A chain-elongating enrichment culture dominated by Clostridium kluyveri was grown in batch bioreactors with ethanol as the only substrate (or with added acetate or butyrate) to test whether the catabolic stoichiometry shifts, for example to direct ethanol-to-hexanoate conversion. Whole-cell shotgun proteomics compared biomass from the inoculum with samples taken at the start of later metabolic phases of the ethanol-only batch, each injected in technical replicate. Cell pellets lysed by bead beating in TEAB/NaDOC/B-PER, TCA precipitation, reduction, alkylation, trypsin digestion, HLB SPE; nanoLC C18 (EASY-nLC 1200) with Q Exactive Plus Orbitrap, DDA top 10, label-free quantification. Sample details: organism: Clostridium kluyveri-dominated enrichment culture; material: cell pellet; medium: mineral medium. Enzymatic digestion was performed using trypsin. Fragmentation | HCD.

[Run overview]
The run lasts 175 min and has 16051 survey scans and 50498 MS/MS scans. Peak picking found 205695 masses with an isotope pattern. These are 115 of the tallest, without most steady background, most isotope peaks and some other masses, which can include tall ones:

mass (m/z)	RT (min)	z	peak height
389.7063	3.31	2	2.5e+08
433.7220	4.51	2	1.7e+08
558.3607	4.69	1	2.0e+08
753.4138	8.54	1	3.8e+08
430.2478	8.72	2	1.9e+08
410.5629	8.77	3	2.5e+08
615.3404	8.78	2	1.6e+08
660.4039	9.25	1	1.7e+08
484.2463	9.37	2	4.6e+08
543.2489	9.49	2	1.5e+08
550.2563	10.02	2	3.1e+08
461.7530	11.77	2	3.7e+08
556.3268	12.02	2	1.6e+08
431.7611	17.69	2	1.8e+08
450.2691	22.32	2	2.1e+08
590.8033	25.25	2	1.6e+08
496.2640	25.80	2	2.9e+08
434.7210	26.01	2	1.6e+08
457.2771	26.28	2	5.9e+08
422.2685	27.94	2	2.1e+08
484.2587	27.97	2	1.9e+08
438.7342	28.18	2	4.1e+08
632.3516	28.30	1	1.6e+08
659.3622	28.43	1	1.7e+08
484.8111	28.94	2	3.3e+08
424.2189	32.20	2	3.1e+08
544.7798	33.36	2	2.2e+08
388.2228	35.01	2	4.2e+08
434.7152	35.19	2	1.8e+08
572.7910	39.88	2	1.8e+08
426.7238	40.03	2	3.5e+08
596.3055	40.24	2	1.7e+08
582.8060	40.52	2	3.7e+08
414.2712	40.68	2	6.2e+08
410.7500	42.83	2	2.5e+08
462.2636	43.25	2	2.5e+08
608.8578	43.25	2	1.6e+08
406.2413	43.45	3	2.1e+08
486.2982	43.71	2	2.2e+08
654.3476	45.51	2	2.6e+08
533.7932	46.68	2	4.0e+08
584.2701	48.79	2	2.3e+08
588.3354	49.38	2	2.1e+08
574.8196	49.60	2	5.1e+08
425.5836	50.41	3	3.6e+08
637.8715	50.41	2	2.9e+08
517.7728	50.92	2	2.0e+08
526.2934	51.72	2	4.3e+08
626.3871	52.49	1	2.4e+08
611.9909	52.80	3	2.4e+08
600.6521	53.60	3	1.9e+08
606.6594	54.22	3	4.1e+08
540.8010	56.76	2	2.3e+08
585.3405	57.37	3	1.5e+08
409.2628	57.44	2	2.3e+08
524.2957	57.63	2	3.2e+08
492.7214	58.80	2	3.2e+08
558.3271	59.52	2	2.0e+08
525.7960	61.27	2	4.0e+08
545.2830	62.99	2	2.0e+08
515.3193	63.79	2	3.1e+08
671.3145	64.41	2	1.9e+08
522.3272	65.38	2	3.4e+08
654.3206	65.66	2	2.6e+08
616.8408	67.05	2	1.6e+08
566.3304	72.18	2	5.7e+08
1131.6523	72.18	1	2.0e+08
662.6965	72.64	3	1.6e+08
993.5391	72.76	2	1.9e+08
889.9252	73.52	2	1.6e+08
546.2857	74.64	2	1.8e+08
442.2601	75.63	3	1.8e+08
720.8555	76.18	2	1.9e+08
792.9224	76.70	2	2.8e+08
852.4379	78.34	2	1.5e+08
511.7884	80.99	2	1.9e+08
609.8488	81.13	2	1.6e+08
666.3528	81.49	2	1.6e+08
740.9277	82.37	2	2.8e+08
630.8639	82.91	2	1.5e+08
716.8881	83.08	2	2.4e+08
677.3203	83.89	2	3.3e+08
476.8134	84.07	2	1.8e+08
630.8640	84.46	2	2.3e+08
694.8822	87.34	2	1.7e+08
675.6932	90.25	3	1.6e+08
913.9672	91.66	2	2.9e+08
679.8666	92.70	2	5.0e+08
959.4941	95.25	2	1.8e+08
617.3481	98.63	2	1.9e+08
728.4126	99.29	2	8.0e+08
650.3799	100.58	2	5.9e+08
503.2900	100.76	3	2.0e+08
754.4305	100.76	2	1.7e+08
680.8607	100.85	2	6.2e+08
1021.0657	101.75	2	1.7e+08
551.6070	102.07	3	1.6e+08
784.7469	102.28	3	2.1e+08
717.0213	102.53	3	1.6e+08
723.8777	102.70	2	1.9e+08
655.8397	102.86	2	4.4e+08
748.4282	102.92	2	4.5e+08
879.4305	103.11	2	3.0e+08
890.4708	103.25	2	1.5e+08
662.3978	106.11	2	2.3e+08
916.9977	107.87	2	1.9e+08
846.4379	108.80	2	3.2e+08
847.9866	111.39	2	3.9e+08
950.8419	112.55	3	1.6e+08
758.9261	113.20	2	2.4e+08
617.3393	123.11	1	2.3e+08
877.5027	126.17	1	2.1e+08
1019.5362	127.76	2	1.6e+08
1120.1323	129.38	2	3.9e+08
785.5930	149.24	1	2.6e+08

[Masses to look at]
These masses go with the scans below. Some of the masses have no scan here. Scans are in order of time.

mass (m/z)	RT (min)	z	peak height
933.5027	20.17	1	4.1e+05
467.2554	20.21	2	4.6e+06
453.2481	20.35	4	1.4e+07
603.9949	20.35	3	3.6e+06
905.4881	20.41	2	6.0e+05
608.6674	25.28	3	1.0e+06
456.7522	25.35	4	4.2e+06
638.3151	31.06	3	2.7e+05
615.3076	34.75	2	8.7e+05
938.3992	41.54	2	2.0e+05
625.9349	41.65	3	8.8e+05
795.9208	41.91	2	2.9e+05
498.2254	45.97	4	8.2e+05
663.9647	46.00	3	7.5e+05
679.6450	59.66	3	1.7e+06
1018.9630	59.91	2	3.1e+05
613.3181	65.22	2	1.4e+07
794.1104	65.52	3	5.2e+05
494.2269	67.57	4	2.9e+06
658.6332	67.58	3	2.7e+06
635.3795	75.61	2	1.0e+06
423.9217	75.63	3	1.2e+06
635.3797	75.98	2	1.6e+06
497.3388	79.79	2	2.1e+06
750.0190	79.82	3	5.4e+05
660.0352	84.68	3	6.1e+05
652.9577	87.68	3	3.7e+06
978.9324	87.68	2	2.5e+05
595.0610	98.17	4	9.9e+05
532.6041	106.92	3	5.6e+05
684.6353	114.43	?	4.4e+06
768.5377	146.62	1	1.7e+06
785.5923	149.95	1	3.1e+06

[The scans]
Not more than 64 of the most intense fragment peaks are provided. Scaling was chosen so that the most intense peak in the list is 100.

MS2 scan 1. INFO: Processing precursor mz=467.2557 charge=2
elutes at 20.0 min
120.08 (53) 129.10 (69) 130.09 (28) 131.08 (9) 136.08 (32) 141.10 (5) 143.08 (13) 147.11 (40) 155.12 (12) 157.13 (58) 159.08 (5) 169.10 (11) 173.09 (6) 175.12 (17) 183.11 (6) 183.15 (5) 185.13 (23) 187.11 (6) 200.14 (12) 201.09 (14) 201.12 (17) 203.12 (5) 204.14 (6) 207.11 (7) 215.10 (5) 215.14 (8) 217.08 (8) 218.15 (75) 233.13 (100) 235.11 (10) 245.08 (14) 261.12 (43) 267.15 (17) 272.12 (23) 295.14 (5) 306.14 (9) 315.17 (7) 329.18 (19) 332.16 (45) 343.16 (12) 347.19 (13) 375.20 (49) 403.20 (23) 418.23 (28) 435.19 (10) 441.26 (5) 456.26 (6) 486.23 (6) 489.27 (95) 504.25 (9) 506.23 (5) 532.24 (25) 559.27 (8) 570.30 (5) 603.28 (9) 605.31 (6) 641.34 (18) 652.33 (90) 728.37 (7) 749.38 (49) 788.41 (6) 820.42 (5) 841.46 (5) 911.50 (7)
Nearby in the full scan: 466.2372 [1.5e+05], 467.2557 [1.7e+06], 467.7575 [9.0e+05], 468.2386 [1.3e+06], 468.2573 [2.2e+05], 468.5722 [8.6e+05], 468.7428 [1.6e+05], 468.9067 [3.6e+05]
Call: LAPYAAEAK
Certainty: secure
Alternatives: n/a
Fragment annotation:
- internal PY-CO, 233.13
- y5+, 489.27
- y6+, 652.33
- y2+, 218.15
- y1-H2O+, 129.10
- a2+, 157.13
- y7++, 375.20
- y7+, 749.38
- internal APY, 332.16
- internal PY, 261.12
- y1+, 147.11
- imm Y, 136.08
- y1-NH3+, 130.09
- y4+, 418.23
- internal PYAAE, 532.24
- b2+, 185.13
- internal AAE, 272.12
- internal APYA, 403.20
- y3-H2O+, 329.18
- y2-NH3+, 201.12
- internal AE, 201.09
- internal AA, 143.08
- y3+, 347.19
- y2-H2O+, 200.14
- internal AAEA, 343.16
- internal AP, 169.10
- internal YA, 235.11
- internal YAAE, 435.19
- internal PYAAEA, 603.28
- internal YAA, 306.14
- internal YA-CO, 207.11
- internal AE-CO, 173.09
- internal AP-CO, 141.10
- y8+, 820.42

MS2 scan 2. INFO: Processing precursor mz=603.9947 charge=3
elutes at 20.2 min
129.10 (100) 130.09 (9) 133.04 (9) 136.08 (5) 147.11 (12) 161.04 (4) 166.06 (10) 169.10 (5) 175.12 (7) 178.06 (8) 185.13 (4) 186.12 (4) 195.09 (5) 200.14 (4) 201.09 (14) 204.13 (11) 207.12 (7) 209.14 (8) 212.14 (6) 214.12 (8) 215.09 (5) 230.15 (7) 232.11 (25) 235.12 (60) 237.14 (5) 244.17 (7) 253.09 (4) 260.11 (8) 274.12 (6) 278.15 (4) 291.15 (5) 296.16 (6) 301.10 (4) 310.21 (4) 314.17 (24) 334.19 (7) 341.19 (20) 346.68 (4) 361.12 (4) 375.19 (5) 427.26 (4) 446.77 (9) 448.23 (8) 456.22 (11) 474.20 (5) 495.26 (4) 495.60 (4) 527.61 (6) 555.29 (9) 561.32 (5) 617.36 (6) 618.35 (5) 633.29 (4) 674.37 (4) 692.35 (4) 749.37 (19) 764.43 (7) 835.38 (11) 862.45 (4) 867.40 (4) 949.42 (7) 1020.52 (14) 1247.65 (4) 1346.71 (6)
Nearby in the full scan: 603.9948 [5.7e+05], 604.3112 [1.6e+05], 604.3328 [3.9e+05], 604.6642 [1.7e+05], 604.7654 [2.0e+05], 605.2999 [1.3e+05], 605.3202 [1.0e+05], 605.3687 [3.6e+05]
Call: TKPHVNIGTIGHVDHGK
Certainty: secure
Alternatives: n/a
Fragment annotation:
- y1-H2O+, 129.10
- y3+, 341.19
- y7+, 749.37
- y10+, 1020.52
- y1+, 147.11
- y4+, 456.22
- y2+, 204.13
- y5+, 555.29
- y1-NH3+, 130.09
- internal PHVN, 448.23
- internal PHV, 334.19
- b2+, 230.15
- y15+++, 527.61
- y13+, 1346.71
- b2-H2O+, 212.14
- y7++, 375.19
- y5++, 278.15
- y12+, 1247.65
- y14+++ M+1, 495.60
- y6+, 692.35
- y6++, 346.68
- y2-H2O+, 186.12
- y14+++, 495.26
- y8+, 862.45

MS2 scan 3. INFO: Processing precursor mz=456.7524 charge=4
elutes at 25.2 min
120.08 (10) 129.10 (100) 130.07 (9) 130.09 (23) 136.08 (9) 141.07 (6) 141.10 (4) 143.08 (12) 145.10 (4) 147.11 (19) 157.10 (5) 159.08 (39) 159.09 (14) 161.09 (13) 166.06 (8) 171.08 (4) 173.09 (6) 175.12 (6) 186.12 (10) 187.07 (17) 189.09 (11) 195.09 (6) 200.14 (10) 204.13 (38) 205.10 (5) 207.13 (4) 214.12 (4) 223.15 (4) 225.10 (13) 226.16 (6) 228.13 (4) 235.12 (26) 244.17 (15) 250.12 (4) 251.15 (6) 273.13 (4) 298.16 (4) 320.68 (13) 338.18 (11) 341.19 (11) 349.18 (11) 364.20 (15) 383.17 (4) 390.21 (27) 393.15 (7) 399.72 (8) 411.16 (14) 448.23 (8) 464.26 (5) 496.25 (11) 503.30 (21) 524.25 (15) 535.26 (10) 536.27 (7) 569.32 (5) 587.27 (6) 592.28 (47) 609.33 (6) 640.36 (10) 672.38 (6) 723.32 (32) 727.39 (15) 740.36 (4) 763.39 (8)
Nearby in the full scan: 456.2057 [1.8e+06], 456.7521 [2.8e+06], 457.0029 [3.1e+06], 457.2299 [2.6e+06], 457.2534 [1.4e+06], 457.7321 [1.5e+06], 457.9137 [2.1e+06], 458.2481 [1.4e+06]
Call: no confident match

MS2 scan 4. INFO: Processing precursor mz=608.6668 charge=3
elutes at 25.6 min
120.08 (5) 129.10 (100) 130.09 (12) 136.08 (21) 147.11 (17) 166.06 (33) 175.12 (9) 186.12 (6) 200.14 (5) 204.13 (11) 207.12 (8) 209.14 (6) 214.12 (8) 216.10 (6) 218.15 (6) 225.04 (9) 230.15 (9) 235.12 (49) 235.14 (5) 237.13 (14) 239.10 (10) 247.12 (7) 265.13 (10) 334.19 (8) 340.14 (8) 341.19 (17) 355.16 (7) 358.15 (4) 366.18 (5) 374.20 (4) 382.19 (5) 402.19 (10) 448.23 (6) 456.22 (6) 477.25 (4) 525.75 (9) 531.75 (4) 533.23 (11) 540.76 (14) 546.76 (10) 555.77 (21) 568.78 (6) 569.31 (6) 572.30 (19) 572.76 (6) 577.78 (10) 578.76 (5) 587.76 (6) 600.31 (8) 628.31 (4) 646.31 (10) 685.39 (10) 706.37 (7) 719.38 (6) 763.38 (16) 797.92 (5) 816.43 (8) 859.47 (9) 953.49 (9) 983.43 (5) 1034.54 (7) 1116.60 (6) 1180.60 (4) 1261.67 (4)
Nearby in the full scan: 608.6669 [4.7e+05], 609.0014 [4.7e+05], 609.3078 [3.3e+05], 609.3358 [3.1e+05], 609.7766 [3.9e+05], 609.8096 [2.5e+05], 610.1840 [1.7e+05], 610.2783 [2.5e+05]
Call: unassigned

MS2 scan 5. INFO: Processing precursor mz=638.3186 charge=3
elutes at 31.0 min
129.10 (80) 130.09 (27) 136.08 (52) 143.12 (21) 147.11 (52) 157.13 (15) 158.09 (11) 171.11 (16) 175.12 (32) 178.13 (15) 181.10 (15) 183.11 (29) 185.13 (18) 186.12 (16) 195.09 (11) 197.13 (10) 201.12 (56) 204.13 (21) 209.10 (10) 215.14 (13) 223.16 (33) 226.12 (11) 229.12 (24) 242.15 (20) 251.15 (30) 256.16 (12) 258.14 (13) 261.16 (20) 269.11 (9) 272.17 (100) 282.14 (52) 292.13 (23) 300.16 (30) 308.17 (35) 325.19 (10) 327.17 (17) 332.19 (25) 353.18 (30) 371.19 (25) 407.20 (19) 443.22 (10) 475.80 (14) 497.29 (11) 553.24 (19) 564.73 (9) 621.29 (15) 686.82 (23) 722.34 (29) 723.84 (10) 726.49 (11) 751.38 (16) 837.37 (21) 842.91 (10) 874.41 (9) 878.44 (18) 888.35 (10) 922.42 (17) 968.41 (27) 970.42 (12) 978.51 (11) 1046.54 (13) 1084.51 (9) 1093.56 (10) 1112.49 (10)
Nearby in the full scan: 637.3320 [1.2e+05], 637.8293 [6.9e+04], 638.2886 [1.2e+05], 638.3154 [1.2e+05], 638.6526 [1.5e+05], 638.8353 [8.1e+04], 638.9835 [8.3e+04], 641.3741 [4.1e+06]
Call: EVAAVAGGGGGGRPDMAQAGGK
Certainty: probable
Alternatives: n/a
Fragment annotation:
- y1-H2O+, 129.10
- a2+, 201.12
- b3-H2O+, 282.14
- y1+, 147.11
- b3+, 300.16
- b4-H2O+, 353.18
- y17++, 722.34
- y1-NH3+, 130.09
- b4+, 371.19
- y4+, 332.19
- b2+, 229.12
- y16++, 686.82
- y2+, 204.13
- internal VAA, 242.15
- y3+, 261.16
- y2-H2O+, 186.12
- y14-NH3++, 621.29
- y5-NH3+, 443.22
- y20++, 842.91
- y9+, 874.41

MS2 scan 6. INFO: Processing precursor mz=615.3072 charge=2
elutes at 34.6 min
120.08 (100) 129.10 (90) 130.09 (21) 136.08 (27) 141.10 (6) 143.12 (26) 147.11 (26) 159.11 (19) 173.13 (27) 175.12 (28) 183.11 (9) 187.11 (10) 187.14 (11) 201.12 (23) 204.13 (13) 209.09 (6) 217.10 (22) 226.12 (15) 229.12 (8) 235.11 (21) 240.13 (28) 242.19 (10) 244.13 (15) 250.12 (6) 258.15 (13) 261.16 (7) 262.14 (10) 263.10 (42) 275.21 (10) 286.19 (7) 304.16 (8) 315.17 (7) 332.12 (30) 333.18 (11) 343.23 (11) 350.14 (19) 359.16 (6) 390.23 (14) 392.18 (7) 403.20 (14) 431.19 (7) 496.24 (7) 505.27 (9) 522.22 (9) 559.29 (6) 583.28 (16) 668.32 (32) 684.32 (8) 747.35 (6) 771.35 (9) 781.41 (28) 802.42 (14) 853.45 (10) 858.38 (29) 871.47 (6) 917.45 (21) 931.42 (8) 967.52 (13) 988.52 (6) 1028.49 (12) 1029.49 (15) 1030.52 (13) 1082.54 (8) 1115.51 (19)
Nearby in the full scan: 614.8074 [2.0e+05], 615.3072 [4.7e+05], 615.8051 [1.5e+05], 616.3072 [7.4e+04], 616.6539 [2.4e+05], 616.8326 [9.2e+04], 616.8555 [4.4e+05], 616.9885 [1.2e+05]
Call: FDSVIYDKDK
Certainty: secure
Alternatives: n/a
Fragment annotation:
- imm F, 120.08
- y1-H2O+, 129.10
- b2+, 263.10
- y5+, 668.32
- b3-H2O+, 332.12
- y6+, 781.41
- imm Y, 136.08
- y1+, 147.11
- a2+, 235.11
- y1-NH3+, 130.09
- b3+, 350.14
- y2-H2O+, 244.13
- y3+, 390.23
- y8+, 967.52
- y2+, 262.14
- internal YDKD, 522.22
- y4+, 505.27
- y9+, 1082.54
- internal IYD, 392.18
- b4-H2O+, 431.19
- internal DKD, 359.16

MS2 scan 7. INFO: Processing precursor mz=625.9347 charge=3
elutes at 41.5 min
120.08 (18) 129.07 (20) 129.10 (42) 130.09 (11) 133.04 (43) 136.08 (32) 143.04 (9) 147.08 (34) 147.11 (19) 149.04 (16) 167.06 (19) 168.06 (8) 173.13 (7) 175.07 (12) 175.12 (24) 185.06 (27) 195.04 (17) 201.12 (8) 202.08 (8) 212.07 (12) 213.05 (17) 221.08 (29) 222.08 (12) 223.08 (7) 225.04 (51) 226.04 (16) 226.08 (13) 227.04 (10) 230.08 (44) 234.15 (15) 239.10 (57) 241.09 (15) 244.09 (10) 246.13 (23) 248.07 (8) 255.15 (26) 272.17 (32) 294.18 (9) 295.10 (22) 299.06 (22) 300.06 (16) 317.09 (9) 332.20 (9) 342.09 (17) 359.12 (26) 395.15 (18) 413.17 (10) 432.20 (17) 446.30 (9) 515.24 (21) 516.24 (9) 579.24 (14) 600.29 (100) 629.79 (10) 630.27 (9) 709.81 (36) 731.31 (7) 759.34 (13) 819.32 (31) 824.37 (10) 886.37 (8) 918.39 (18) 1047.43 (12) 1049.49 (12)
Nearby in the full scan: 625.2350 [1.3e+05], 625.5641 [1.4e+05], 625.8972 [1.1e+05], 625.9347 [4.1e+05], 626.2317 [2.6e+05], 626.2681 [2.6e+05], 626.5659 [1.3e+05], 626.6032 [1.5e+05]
Call: DNEVC(+57.02)NIC(+57.02)RDPAC(+57.02)PR
Certainty: secure
Alternatives: n/a
Fragment annotation:
- y5+, 600.29
- b2+, 230.08
- imm C(cam), 133.04
- y11++, 709.81
- y2+, 272.17
- b3+, 359.12
- y2-NH3+, 255.15
- y1+, 175.12
- b2-NH3+, 213.05
- b3-NH3+, 342.09
- y3+, 432.20
- y12++, 759.34
- b2-H2O+, 212.07
- y10++, 629.79
- a2+, 202.08

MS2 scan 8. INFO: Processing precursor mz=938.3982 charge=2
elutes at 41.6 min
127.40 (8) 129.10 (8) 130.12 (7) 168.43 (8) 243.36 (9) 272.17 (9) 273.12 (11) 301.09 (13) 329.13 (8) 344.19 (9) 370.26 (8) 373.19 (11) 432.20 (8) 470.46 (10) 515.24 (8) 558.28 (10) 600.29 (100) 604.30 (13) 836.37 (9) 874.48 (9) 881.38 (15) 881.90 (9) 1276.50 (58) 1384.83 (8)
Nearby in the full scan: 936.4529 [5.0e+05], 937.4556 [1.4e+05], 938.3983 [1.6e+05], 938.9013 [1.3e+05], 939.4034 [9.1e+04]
The same neutral mass as scan 7, at another charge and at about the same time. Recurring here: scan 7's y2+, y3+ and y5+.
Call: DNEVC(+57.02)NIC(+57.02)RDPAC(+57.02)PR
Certainty: uncertain
Alternatives: n/a
Fragment annotation:
- y5+, 600.29
- b10+, 1276.50
- y2+, 272.17
- internal PAC(+57.02), 329.13
- y3+, 432.20

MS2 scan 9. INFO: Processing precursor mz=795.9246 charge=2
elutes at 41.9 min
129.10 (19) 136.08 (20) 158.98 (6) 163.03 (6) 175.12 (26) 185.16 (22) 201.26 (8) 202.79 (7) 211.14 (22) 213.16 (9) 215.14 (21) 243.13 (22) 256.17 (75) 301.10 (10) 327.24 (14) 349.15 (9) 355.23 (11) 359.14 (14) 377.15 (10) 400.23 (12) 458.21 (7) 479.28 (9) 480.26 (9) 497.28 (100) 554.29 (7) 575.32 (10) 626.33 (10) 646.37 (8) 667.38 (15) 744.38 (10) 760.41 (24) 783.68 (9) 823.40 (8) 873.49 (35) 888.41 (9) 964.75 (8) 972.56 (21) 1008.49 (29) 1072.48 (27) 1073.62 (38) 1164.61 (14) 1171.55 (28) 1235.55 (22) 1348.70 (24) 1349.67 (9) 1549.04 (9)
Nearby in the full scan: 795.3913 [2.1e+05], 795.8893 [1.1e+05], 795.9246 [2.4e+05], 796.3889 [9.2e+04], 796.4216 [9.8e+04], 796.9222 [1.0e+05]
Call: IESGMTVLNANTGKR
Certainty: probable
Alternatives: n/a
Fragment annotation:
- y8+, 873.49
- y1+, 175.12
- y13+, 1348.70
- y7+, 760.41
- b2+, 243.13
- y9+, 972.56
- a2+, 215.14
- internal SGMT, 377.15
- y5+, 575.32
- y6+, 646.37

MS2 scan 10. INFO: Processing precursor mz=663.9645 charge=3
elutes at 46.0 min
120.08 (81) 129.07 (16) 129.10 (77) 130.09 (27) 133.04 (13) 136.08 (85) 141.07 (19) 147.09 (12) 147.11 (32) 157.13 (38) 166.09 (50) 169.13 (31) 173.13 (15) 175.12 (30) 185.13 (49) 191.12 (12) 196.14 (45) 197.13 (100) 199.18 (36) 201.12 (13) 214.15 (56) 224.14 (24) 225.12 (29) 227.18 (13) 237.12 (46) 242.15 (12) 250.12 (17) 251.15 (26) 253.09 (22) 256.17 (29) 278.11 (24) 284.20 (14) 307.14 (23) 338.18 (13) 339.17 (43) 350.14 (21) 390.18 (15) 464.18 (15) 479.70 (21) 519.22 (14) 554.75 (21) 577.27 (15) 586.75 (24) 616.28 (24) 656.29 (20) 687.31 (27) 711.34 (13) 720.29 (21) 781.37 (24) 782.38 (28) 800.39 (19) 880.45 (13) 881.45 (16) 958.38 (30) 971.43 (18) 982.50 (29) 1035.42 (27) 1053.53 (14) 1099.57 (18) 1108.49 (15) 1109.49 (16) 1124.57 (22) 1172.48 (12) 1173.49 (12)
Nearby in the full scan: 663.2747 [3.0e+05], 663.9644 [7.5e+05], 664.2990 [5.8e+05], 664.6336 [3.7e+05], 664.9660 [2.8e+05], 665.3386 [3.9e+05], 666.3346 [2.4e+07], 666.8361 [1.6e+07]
Call: QLNYDAIHDTVHEM(+15.99)C(+57.02)K
Certainty: probable
Alternatives: n/a
Fragment annotation:
- imm Y, 136.08
- y1-H2O+, 129.10
- a2+, 214.15
- b3-NH3+, 339.17
- y1+, 147.11
- b2-NH3+, 225.12
- y8+, 1035.42
- b6-H2O+, 687.31
- y1-NH3+, 130.09
- b2-H2O+, 224.14
- b5-H2O+, 616.28
- y9++, 586.75
- y2+, 307.14
- internal YDA, 350.14
- y9-CH4SO++, 554.75
- y5+, 720.29
- y5-CH4SO+, 656.29
- b7-H2O+, 800.39
- y8-CH4SO+, 971.43
- y9-CH4SO+ M+1, 1109.49
- internal NYDA, 464.18
- b10-H2O++, 577.27
- y9-CH4SO+, 1108.49
- y3-CH4SO+, 390.18
- y4-CH4SO+, 519.22
- imm C(cam), 133.04
- b3-H2O+, 338.18
- y9+ M+1, 1173.49
- y9+, 1172.48
- b2+, 242.15

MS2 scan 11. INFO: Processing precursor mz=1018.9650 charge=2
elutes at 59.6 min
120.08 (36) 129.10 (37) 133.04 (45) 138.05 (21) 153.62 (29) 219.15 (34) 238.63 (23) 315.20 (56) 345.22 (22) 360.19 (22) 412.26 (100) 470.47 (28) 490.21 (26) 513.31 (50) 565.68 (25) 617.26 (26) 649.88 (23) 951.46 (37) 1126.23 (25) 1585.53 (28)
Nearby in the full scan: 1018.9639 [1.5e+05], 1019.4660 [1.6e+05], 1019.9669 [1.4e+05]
Call: FVC(+57.02)TVC(+57.02)GYVHEGDTPPAK
Certainty: uncertain
Alternatives: n/a
Fragment annotation:
- y4+, 412.26
- y3+, 315.20
- y5+, 513.31
- imm C(cam), 133.04
- y9+, 951.46
- y1-H2O+, 129.10
- imm F, 120.08
- a2+, 219.15
- b4-H2O+, 490.21

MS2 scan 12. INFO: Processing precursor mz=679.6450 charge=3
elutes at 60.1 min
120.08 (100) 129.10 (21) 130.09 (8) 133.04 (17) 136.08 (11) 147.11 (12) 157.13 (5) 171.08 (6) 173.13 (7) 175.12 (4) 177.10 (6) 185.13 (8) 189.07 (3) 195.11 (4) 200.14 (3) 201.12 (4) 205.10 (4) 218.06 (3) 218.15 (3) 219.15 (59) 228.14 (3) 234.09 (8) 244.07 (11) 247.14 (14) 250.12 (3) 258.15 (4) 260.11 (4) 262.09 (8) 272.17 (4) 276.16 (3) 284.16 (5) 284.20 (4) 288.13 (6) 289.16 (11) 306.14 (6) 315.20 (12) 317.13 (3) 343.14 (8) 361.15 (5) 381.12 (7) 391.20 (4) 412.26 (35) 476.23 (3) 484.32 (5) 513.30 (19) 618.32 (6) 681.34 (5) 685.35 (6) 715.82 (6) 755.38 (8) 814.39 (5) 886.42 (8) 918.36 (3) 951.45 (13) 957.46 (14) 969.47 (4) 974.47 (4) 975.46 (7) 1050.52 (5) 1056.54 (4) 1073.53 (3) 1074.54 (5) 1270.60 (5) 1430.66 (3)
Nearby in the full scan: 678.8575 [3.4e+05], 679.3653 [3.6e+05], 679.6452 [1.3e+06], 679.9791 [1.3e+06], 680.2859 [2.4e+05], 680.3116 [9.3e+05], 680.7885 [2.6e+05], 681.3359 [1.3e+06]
Call: FVC(+57.02)TVC(+57.02)GYVHEGDTPPAK
Certainty: secure
Alternatives: n/a
Fragment annotation:
- imm F, 120.08
- a2+, 219.15
- y4+, 412.26
- y1-H2O+, 129.10
- y5+, 513.30
- imm C(cam), 133.04
- b2+, 247.14
- y9+, 951.45
- y1+, 147.11
- y3+, 315.20
- internal C(+57.02)T-H2O, 244.07
- imm Y, 136.08
- internal C(+57.02)T, 262.09
- internal C(+57.02)T-CO, 234.09
- internal VC(+57.02)T-H2O, 343.14
- y1-NH3+, 130.09
- internal C(+57.02)GY, 381.12
- y7+, 685.35
- y13++, 715.82
- y10+, 1050.52
- y8+, 814.39
- y12+, 1270.60
- internal VC(+57.02)T, 361.15
- y2-NH3+, 201.12
- internal PP, 195.11
- internal VC(+57.02), 260.11
- y9++, 476.23
- y2-H2O+, 200.14
- internal C(+57.02)G, 218.06
- internal VC(+57.02)G, 317.13
- y2+, 218.15

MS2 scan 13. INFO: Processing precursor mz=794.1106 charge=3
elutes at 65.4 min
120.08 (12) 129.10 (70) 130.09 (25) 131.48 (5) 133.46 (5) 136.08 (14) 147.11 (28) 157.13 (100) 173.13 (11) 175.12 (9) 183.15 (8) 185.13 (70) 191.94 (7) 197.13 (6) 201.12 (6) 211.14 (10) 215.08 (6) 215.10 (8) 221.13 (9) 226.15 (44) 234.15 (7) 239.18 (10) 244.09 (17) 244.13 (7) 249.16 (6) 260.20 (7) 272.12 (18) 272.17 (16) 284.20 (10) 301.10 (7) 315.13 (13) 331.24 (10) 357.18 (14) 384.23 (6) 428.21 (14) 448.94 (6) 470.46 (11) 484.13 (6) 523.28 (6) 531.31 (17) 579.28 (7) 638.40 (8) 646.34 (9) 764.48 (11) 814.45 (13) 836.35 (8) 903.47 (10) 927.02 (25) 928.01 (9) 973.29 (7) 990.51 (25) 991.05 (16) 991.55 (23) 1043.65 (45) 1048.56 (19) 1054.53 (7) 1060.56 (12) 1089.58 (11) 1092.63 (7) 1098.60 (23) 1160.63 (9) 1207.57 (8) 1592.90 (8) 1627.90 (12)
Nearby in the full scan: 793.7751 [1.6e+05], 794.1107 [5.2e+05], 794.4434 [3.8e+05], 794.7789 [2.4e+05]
Call: ALVDGAPKPLKEAVSKEDAEAIK isolated at M+1
Certainty: secure
Alternatives: n/a
Fragment annotation:
- a2+, 157.13
- y1-H2O+, 129.10
- b2+, 185.13
- internal PK, 226.15
- y1+, 147.11
- y1-NH3+, 130.09
- y9+, 990.51
- y17++, 927.02
- y20++, 1048.56
- internal VDG, 272.12
- internal DGA, 244.09
- y5+, 531.31
- y19++, 991.05
- y15++, 814.45
- b21++, 1060.56
- y15+, 1627.90
- y10+, 1089.58
- y8+, 903.47
- y3+, 331.24
- b3+, 284.20
- internal PL, 211.14
- y11+, 1160.63
- y6+, 646.34
- internal VD, 215.10
- internal PL-CO, 183.15
- y2+, 260.20

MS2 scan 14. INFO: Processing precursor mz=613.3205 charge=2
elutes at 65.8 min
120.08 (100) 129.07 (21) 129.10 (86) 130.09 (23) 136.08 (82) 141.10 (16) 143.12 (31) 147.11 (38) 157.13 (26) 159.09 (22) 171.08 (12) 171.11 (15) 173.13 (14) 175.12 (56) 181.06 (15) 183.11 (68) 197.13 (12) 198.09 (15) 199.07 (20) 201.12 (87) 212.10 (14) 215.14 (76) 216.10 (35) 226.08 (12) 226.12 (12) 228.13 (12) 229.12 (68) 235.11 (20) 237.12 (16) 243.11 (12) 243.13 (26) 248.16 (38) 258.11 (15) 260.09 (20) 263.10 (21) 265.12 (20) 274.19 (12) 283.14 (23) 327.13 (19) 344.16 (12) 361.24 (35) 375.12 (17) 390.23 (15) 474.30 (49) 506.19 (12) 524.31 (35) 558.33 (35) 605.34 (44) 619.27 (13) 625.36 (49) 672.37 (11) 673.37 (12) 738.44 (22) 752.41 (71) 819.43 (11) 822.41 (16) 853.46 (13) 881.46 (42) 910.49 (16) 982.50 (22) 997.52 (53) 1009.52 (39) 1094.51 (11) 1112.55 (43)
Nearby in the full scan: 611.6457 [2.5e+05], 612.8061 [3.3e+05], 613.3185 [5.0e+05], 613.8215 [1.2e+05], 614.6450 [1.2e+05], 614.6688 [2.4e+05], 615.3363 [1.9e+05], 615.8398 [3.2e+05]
Call: IDSGDITYLTK
Certainty: secure
Alternatives: n/a
Fragment annotation:
- a2+, 201.12
- y1-H2O+, 129.10
- imm Y, 136.08
- b2+, 229.12
- y9+, 997.52
- y5+, 625.36
- y10+, 1112.55
- y1+, 147.11
- y2+, 248.16
- y3+, 361.24
- y4+, 524.31
- y1-NH3+, 130.09
- y6+, 738.44
- internal DSG, 260.09
- internal DSGD, 375.12
- y8+, 910.49
- y7+, 853.46

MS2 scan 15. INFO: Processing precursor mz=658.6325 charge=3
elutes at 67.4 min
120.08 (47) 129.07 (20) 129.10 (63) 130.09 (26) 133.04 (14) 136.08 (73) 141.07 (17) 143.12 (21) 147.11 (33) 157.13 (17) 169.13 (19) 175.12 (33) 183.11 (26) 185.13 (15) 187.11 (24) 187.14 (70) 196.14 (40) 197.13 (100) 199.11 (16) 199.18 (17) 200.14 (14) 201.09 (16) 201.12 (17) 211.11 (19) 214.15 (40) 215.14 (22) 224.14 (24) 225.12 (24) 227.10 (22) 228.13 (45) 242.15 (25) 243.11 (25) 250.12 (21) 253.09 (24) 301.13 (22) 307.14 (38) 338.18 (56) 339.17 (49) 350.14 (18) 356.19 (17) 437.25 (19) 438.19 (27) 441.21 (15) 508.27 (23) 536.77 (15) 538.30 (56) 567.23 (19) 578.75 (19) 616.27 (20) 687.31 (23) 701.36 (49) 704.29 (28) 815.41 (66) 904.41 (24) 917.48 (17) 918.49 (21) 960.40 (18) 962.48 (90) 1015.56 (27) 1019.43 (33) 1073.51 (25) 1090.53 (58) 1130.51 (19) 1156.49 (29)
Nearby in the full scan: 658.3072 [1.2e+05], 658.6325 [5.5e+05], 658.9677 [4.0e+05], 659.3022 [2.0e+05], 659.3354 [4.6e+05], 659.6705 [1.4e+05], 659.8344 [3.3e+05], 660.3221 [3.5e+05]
Relative to scan 10, the neutral mass is about 16.00 Da lighter. Shared peaks include that scan's b2+, y1+ and y2+. Shifted by that mass, divided by the ion's charge: that scan's y5+ to 704.29, y8+ to 1019.43, y9+ to 1156.49, y9++ to 578.75.
Call: QLNYDAIHDTVHEMC(+57.02)K
Certainty: secure
Alternatives: n/a
Fragment annotation:
- imm Y, 136.08
- y1-H2O+, 129.10
- b3-H2O+, 338.18
- b3-NH3+, 339.17
- a2+, 214.15
- y2+, 307.14
- y1+, 147.11
- y8+, 1019.43
- y9+, 1156.49
- y5+, 704.29
- y3+, 438.19
- y1-NH3+, 130.09
- b2+, 242.15
- b2-H2O+, 224.14
- y7+, 904.41
- b2-NH3+, 225.12
- b6-H2O+, 687.31
- b5-H2O+, 616.27
- y4+, 567.23
- y9++, 578.75
- internal YDA, 350.14
- b3+, 356.19
- imm C(cam), 133.04

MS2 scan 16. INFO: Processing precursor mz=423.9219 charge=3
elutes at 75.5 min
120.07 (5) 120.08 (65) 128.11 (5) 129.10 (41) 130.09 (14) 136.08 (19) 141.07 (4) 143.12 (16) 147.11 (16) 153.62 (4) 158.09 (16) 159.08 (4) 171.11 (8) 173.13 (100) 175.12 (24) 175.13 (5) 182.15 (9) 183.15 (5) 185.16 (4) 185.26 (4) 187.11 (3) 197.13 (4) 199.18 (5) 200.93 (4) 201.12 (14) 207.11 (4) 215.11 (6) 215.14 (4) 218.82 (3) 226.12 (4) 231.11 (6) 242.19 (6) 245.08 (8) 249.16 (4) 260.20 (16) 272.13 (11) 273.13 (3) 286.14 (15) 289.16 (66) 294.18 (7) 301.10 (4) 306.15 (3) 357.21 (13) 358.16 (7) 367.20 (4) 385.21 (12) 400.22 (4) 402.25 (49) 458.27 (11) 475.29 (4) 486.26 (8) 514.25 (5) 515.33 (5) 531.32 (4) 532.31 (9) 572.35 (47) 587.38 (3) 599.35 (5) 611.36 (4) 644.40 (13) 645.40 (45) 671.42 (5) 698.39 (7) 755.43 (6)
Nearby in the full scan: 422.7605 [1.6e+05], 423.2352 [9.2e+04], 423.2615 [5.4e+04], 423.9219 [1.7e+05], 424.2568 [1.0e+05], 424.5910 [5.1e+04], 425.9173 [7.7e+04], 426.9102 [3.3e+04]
Call: LKDEIVGLLGGR
Certainty: secure
Alternatives: n/a
Fragment annotation:
- y3+, 289.16
- y4+, 402.25
- y6+, 572.35
- y1+, 175.12
- y1-NH3+, 158.09
- b3+, 357.21
- b4+, 486.26
- internal DEI, 358.16
- b7+, 755.43
- b2+, 242.19
- y2-NH3+, 215.11
- y7+, 671.42
- y5+, 515.33
- b5+, 599.35

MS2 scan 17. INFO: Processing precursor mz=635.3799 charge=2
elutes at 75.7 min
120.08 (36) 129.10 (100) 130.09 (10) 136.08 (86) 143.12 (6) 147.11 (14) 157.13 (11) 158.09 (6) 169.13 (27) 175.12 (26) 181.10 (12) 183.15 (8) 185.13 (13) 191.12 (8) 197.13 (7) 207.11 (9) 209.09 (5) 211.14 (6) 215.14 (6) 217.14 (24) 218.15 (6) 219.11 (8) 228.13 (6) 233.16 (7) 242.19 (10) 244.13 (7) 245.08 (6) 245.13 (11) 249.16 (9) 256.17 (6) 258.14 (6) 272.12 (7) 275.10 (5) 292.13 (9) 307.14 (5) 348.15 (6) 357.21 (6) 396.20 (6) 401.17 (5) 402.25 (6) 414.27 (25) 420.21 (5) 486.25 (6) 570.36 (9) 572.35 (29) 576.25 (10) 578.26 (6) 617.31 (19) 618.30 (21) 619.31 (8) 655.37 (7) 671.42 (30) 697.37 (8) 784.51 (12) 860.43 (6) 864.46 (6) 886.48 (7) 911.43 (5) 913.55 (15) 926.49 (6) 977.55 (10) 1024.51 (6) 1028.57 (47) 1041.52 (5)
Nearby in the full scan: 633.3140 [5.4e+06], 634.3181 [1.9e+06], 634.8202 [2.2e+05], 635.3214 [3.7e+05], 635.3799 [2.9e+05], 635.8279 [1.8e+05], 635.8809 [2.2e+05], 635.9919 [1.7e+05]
The same neutral mass as scan 16, in a different charge state and at about the same time. The peaks in common include scan 16's b2+, b3+, b4+, y1+, y4+, y6+ and y7+.
Call: LKDEIVGLLGGR
Certainty: secure
Alternatives: n/a
Fragment annotation:
- y10+, 1028.57
- y7+, 671.42
- y6+, 572.35
- y1+, 175.12
- y9+, 913.55
- y8+, 784.51
- b2+, 242.19
- y4+, 402.25
- b3+, 357.21
- y1-NH3+, 158.09
- b4+, 486.25
- internal LGG, 228.13

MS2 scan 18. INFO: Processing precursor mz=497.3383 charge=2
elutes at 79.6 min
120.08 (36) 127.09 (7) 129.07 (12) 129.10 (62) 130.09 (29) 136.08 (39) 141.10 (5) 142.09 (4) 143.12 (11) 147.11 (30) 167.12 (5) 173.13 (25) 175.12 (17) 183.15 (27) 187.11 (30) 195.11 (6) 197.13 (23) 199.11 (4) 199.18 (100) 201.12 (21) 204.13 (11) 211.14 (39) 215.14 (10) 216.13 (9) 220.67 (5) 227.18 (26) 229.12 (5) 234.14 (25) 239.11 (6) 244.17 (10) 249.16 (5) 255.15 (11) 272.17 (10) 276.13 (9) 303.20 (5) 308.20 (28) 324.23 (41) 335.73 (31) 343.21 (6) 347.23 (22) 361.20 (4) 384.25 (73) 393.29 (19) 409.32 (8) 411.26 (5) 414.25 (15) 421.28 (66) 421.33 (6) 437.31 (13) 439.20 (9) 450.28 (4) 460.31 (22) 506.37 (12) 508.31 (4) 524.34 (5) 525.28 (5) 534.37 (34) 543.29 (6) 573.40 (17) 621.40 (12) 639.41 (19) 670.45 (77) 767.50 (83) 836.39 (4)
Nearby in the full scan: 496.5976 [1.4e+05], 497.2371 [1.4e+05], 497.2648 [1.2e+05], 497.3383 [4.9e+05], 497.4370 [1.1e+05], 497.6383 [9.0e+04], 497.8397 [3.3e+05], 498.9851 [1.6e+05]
Call: LLPPLIISK
Certainty: secure
Alternatives: n/a
Fragment annotation:
- a2+, 199.18
- y7+, 767.50
- y6+, 670.45
- y7++, 384.25
- b4+, 421.28
- y1-H2O+, 129.10
- b3+, 324.23
- internal LP, 211.14
- b5+, 534.37
- y6++, 335.73
- y1+, 147.11
- y1-NH3+, 130.09
- internal LPP, 308.20
- internal LP-CO, 183.15
- b2+, 227.18
- internal IS-CO, 173.13
- y2+, 234.14
- y3+, 347.23
- y4+, 460.31
- internal IS, 201.12
- a4+, 393.29
- y5+, 573.40
- internal PLII, 437.31
- a5+, 506.37
- internal PPLIIS, 621.40
- y2-H2O+, 216.13
- internal PP, 195.11
- internal PP-CO, 167.12
- internal PLIIS, 524.34

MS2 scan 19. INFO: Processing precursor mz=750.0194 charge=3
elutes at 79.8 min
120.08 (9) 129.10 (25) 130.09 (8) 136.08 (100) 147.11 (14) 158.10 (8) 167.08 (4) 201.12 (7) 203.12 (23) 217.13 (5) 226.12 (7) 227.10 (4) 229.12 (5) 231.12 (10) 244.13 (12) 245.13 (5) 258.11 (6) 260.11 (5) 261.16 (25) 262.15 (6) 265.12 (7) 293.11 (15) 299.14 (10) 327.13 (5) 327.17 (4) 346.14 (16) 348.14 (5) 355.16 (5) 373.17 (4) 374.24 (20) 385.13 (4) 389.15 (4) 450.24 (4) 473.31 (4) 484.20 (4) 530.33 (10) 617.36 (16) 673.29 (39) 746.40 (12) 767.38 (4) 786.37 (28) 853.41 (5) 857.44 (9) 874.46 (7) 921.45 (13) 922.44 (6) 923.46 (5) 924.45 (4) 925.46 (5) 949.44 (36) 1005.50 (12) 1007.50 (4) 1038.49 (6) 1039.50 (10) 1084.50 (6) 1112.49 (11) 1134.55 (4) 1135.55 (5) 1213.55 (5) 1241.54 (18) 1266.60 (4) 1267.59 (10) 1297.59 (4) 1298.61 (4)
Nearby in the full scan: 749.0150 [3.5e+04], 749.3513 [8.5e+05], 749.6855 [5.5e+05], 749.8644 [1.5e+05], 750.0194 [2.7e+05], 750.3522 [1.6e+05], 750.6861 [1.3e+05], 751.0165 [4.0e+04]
Call: TREGNDLYYEMQESGVINK isolated at M+2
Certainty: secure
Alternatives: n/a
Fragment annotation:
- imm Y, 136.08
- b6+, 673.29
- b8+, 949.44
- b7+, 786.37
- y1-H2O+, 129.10
- y2+, 261.16
- y3+, 374.24
- b10+, 1241.54
- y6+, 617.36
- internal YE, 293.11
- y1+, 147.11
- y9+, 1005.50
- y2-NH3+, 244.13
- y7+, 746.40
- b9+, 1112.49
- y5+, 530.33
- internal YY-CO, 299.14
- y8-NH3+, 857.44
- y1-NH3+, 130.09
- internal DL-CO, 201.12
- internal YE-CO, 265.12
- y8+, 874.46
- a9+, 1084.50
- internal QE, 258.11
- a10+, 1213.55
- y10+ M+1, 1135.55
- internal YY, 327.13
- internal MQ, 260.11
- internal DL, 229.12
- y4+, 473.31
- internal EMQ, 389.15
- y10+, 1134.55
- internal ESGV, 373.17

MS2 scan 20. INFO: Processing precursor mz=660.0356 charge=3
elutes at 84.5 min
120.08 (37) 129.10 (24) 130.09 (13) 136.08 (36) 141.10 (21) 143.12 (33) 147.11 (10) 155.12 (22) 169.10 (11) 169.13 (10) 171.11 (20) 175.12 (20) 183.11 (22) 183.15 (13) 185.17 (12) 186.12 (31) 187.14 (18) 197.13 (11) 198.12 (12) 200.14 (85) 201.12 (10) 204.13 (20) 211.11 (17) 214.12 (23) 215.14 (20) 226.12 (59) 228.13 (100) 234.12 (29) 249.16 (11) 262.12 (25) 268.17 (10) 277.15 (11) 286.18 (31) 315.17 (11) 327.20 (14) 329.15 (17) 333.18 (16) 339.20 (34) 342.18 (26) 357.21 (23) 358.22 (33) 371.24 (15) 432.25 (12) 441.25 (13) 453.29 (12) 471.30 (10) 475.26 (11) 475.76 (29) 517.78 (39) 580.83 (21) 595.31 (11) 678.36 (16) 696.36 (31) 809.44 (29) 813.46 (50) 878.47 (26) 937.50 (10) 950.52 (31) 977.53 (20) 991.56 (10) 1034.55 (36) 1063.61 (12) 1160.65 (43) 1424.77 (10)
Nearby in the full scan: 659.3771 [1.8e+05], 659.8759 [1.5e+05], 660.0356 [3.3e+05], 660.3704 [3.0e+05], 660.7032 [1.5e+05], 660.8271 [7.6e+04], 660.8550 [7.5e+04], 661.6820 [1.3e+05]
Call: NLNVIYTPLHGTGNIPVR
Certainty: secure
Alternatives: n/a
Fragment annotation:
- b2+, 228.13
- a2+, 200.14
- y8+, 813.46
- y11+, 1160.65
- imm Y, 136.08
- y9+, 950.52
- y3++, 186.12
- y9++, 475.76
- b3+, 342.18
- y11++, 580.83
- y1+, 175.12
- b2-NH3+, 211.11
- y3+, 371.24
- internal LNV, 327.20
- b4+, 441.25
- y10+, 1063.61
- y13+, 1424.77

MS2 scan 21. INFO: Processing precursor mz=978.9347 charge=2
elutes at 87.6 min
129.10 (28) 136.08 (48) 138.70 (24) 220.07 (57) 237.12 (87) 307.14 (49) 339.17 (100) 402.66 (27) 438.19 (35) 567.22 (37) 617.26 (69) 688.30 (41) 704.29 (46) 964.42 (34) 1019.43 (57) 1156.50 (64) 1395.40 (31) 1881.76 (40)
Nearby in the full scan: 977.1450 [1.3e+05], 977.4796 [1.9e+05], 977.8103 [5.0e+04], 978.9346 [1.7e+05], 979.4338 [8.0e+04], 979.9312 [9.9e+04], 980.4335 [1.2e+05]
Relative to scan 15, the neutral mass is about 17.02 Da lighter. The peaks in common include that scan's y2+, y3+, y4+, y5+, y8+ and y9+. Moved by the same mass: that scan's b3+ to 339.17.
Call: (-17.03)-QLNYDAIHDTVHEMC(+57.02)K
Certainty: secure
Alternatives: n/a
Fragment annotation:
- b3+, 339.17
- b5+, 617.26
- y9+, 1156.50
- y8+, 1019.43
- y2+, 307.14
- imm Y, 136.08
- y5+, 704.29
- b6+, 688.30
- y4+, 567.22
- y3+, 438.19
- y1-H2O+, 129.10

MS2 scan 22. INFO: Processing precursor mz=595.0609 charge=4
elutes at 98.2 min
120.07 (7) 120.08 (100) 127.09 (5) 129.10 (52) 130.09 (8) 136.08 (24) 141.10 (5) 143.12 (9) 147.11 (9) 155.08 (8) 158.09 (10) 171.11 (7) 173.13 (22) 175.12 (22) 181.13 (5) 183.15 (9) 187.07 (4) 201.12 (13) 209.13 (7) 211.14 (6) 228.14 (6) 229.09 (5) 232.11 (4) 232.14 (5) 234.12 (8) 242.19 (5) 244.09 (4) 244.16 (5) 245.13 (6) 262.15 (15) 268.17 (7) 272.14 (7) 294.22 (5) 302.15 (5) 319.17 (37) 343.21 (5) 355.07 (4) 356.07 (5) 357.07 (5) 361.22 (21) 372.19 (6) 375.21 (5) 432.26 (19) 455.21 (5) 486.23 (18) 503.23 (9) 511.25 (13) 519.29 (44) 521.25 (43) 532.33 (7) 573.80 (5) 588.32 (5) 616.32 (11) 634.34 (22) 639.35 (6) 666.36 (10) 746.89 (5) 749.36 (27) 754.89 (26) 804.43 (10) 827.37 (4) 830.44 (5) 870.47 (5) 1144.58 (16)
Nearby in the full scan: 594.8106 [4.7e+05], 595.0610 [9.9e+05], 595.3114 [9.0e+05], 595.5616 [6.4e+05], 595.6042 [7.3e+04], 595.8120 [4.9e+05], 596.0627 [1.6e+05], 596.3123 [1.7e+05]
Call: KNEMLNNFLKPGLQDLC(+57.02)VSR isolated at M+1
Certainty: secure
Alternatives: n/a
Fragment annotation:
- imm F, 120.08
- y4+, 521.25
- y6+, 749.36
- y1+, 175.12
- y5+, 634.34
- y3+, 361.22
- y10+, 1144.58
- y2+, 262.15
- internal PGLQD, 511.25
- b5+, 616.32
- y1-NH3+, 158.09
- b4+, 503.23
- internal PGL, 268.17
- b3+, 372.19
- y2-NH3+, 245.13
- y3-H2O+, 343.21
- b7-NH3+, 827.37

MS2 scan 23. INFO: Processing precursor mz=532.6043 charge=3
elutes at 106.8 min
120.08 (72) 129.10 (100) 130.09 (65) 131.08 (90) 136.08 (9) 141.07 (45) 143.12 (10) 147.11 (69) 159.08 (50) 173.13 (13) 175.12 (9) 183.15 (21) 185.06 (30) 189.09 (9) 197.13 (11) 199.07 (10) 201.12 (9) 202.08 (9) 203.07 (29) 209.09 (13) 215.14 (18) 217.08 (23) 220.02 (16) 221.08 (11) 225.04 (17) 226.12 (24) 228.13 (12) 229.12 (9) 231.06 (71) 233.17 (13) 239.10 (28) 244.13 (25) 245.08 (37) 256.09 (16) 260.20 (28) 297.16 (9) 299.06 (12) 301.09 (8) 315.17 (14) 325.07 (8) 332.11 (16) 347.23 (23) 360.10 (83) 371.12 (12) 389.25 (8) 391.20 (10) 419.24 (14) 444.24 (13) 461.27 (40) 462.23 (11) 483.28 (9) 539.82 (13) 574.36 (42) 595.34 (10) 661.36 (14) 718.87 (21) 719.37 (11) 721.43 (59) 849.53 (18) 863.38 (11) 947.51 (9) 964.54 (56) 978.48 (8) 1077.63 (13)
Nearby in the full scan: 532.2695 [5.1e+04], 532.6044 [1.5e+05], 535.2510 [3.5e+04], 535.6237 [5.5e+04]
Call: GTDDEIDKFLNSIK isolated at M+1
Certainty: secure
Alternatives: n/a
Fragment annotation:
- y1-H2O+, 129.10
- a2+, 131.08
- internal DDE, 360.10
- imm F, 120.08
- internal DD, 231.06
- y1+, 147.11
- y1-NH3+, 130.09
- y6+, 721.43
- y8+, 964.54
- b2+, 159.08
- b2-H2O+, 141.07
- y5+, 574.36
- y4+, 461.27
- internal DE, 245.08
- internal DD-CO, 203.07
- y2+, 260.20
- internal DK, 244.13
- y3+, 347.23
- internal TD, 217.08
- y12++, 718.87
- y7+, 849.53
- b3-H2O+, 256.09
- internal TDD, 332.11
- y11++, 661.36
- internal LNS, 315.17
- y9+, 1077.63
- internal SI-CO, 173.13
- b4-H2O+, 371.12
- internal LN, 228.13
- internal FLNS, 462.23
- internal DKF, 391.20
- internal TD-H2O, 199.07
- internal TD-CO, 189.09
- internal LNS-H2O, 297.16
- internal ID, 229.12
- internal SI, 201.12
- internal NS, 202.08
- internal KFL, 389.25

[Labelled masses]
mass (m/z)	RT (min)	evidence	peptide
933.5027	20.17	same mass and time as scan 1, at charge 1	LAPYAAEAK
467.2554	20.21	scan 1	LAPYAAEAK
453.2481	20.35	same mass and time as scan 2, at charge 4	TKPHVNIGTIGHVDHGK
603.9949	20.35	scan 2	TKPHVNIGTIGHVDHGK
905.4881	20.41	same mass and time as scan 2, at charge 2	TKPHVNIGTIGHVDHGK
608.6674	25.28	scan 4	unknown
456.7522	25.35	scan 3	unknown
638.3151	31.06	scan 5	EVAAVAGGGGGGRPDMAQAGGK
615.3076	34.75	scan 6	FDSVIYDKDK
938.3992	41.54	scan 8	DNEVC(+57.02)NIC(+57.02)RDPAC(+57.02)PR (uncertain)
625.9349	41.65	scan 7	DNEVC(+57.02)NIC(+57.02)RDPAC(+57.02)PR
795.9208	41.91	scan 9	IESGMTVLNANTGKR
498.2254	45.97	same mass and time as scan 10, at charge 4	QLNYDAIHDTVHEM(+15.99)C(+57.02)K
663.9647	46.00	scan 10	QLNYDAIHDTVHEM(+15.99)C(+57.02)K
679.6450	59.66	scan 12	FVC(+57.02)TVC(+57.02)GYVHEGDTPPAK
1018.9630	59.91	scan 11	FVC(+57.02)TVC(+57.02)GYVHEGDTPPAK (uncertain)
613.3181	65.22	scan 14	IDSGDITYLTK
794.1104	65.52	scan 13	ALVDGAPKPLKEAVSKEDAEAIK isolated at M+1
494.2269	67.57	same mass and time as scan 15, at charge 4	QLNYDAIHDTVHEMC(+57.02)K
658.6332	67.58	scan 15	QLNYDAIHDTVHEMC(+57.02)K
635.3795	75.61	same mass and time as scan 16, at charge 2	LKDEIVGLLGGR
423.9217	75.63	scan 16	LKDEIVGLLGGR
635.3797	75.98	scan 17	LKDEIVGLLGGR
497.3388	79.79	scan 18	LLPPLIISK
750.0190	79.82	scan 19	TREGNDLYYEMQESGVINK isolated at M+2
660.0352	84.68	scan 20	NLNVIYTPLHGTGNIPVR
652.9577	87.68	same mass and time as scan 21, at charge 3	(-17.03)-QLNYDAIHDTVHEMC(+57.02)K
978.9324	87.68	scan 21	(-17.03)-QLNYDAIHDTVHEMC(+57.02)K
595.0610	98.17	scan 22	KNEMLNNFLKPGLQDLC(+57.02)VSR isolated at M+1
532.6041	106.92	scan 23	GTDDEIDKFLNSIK isolated at M+1
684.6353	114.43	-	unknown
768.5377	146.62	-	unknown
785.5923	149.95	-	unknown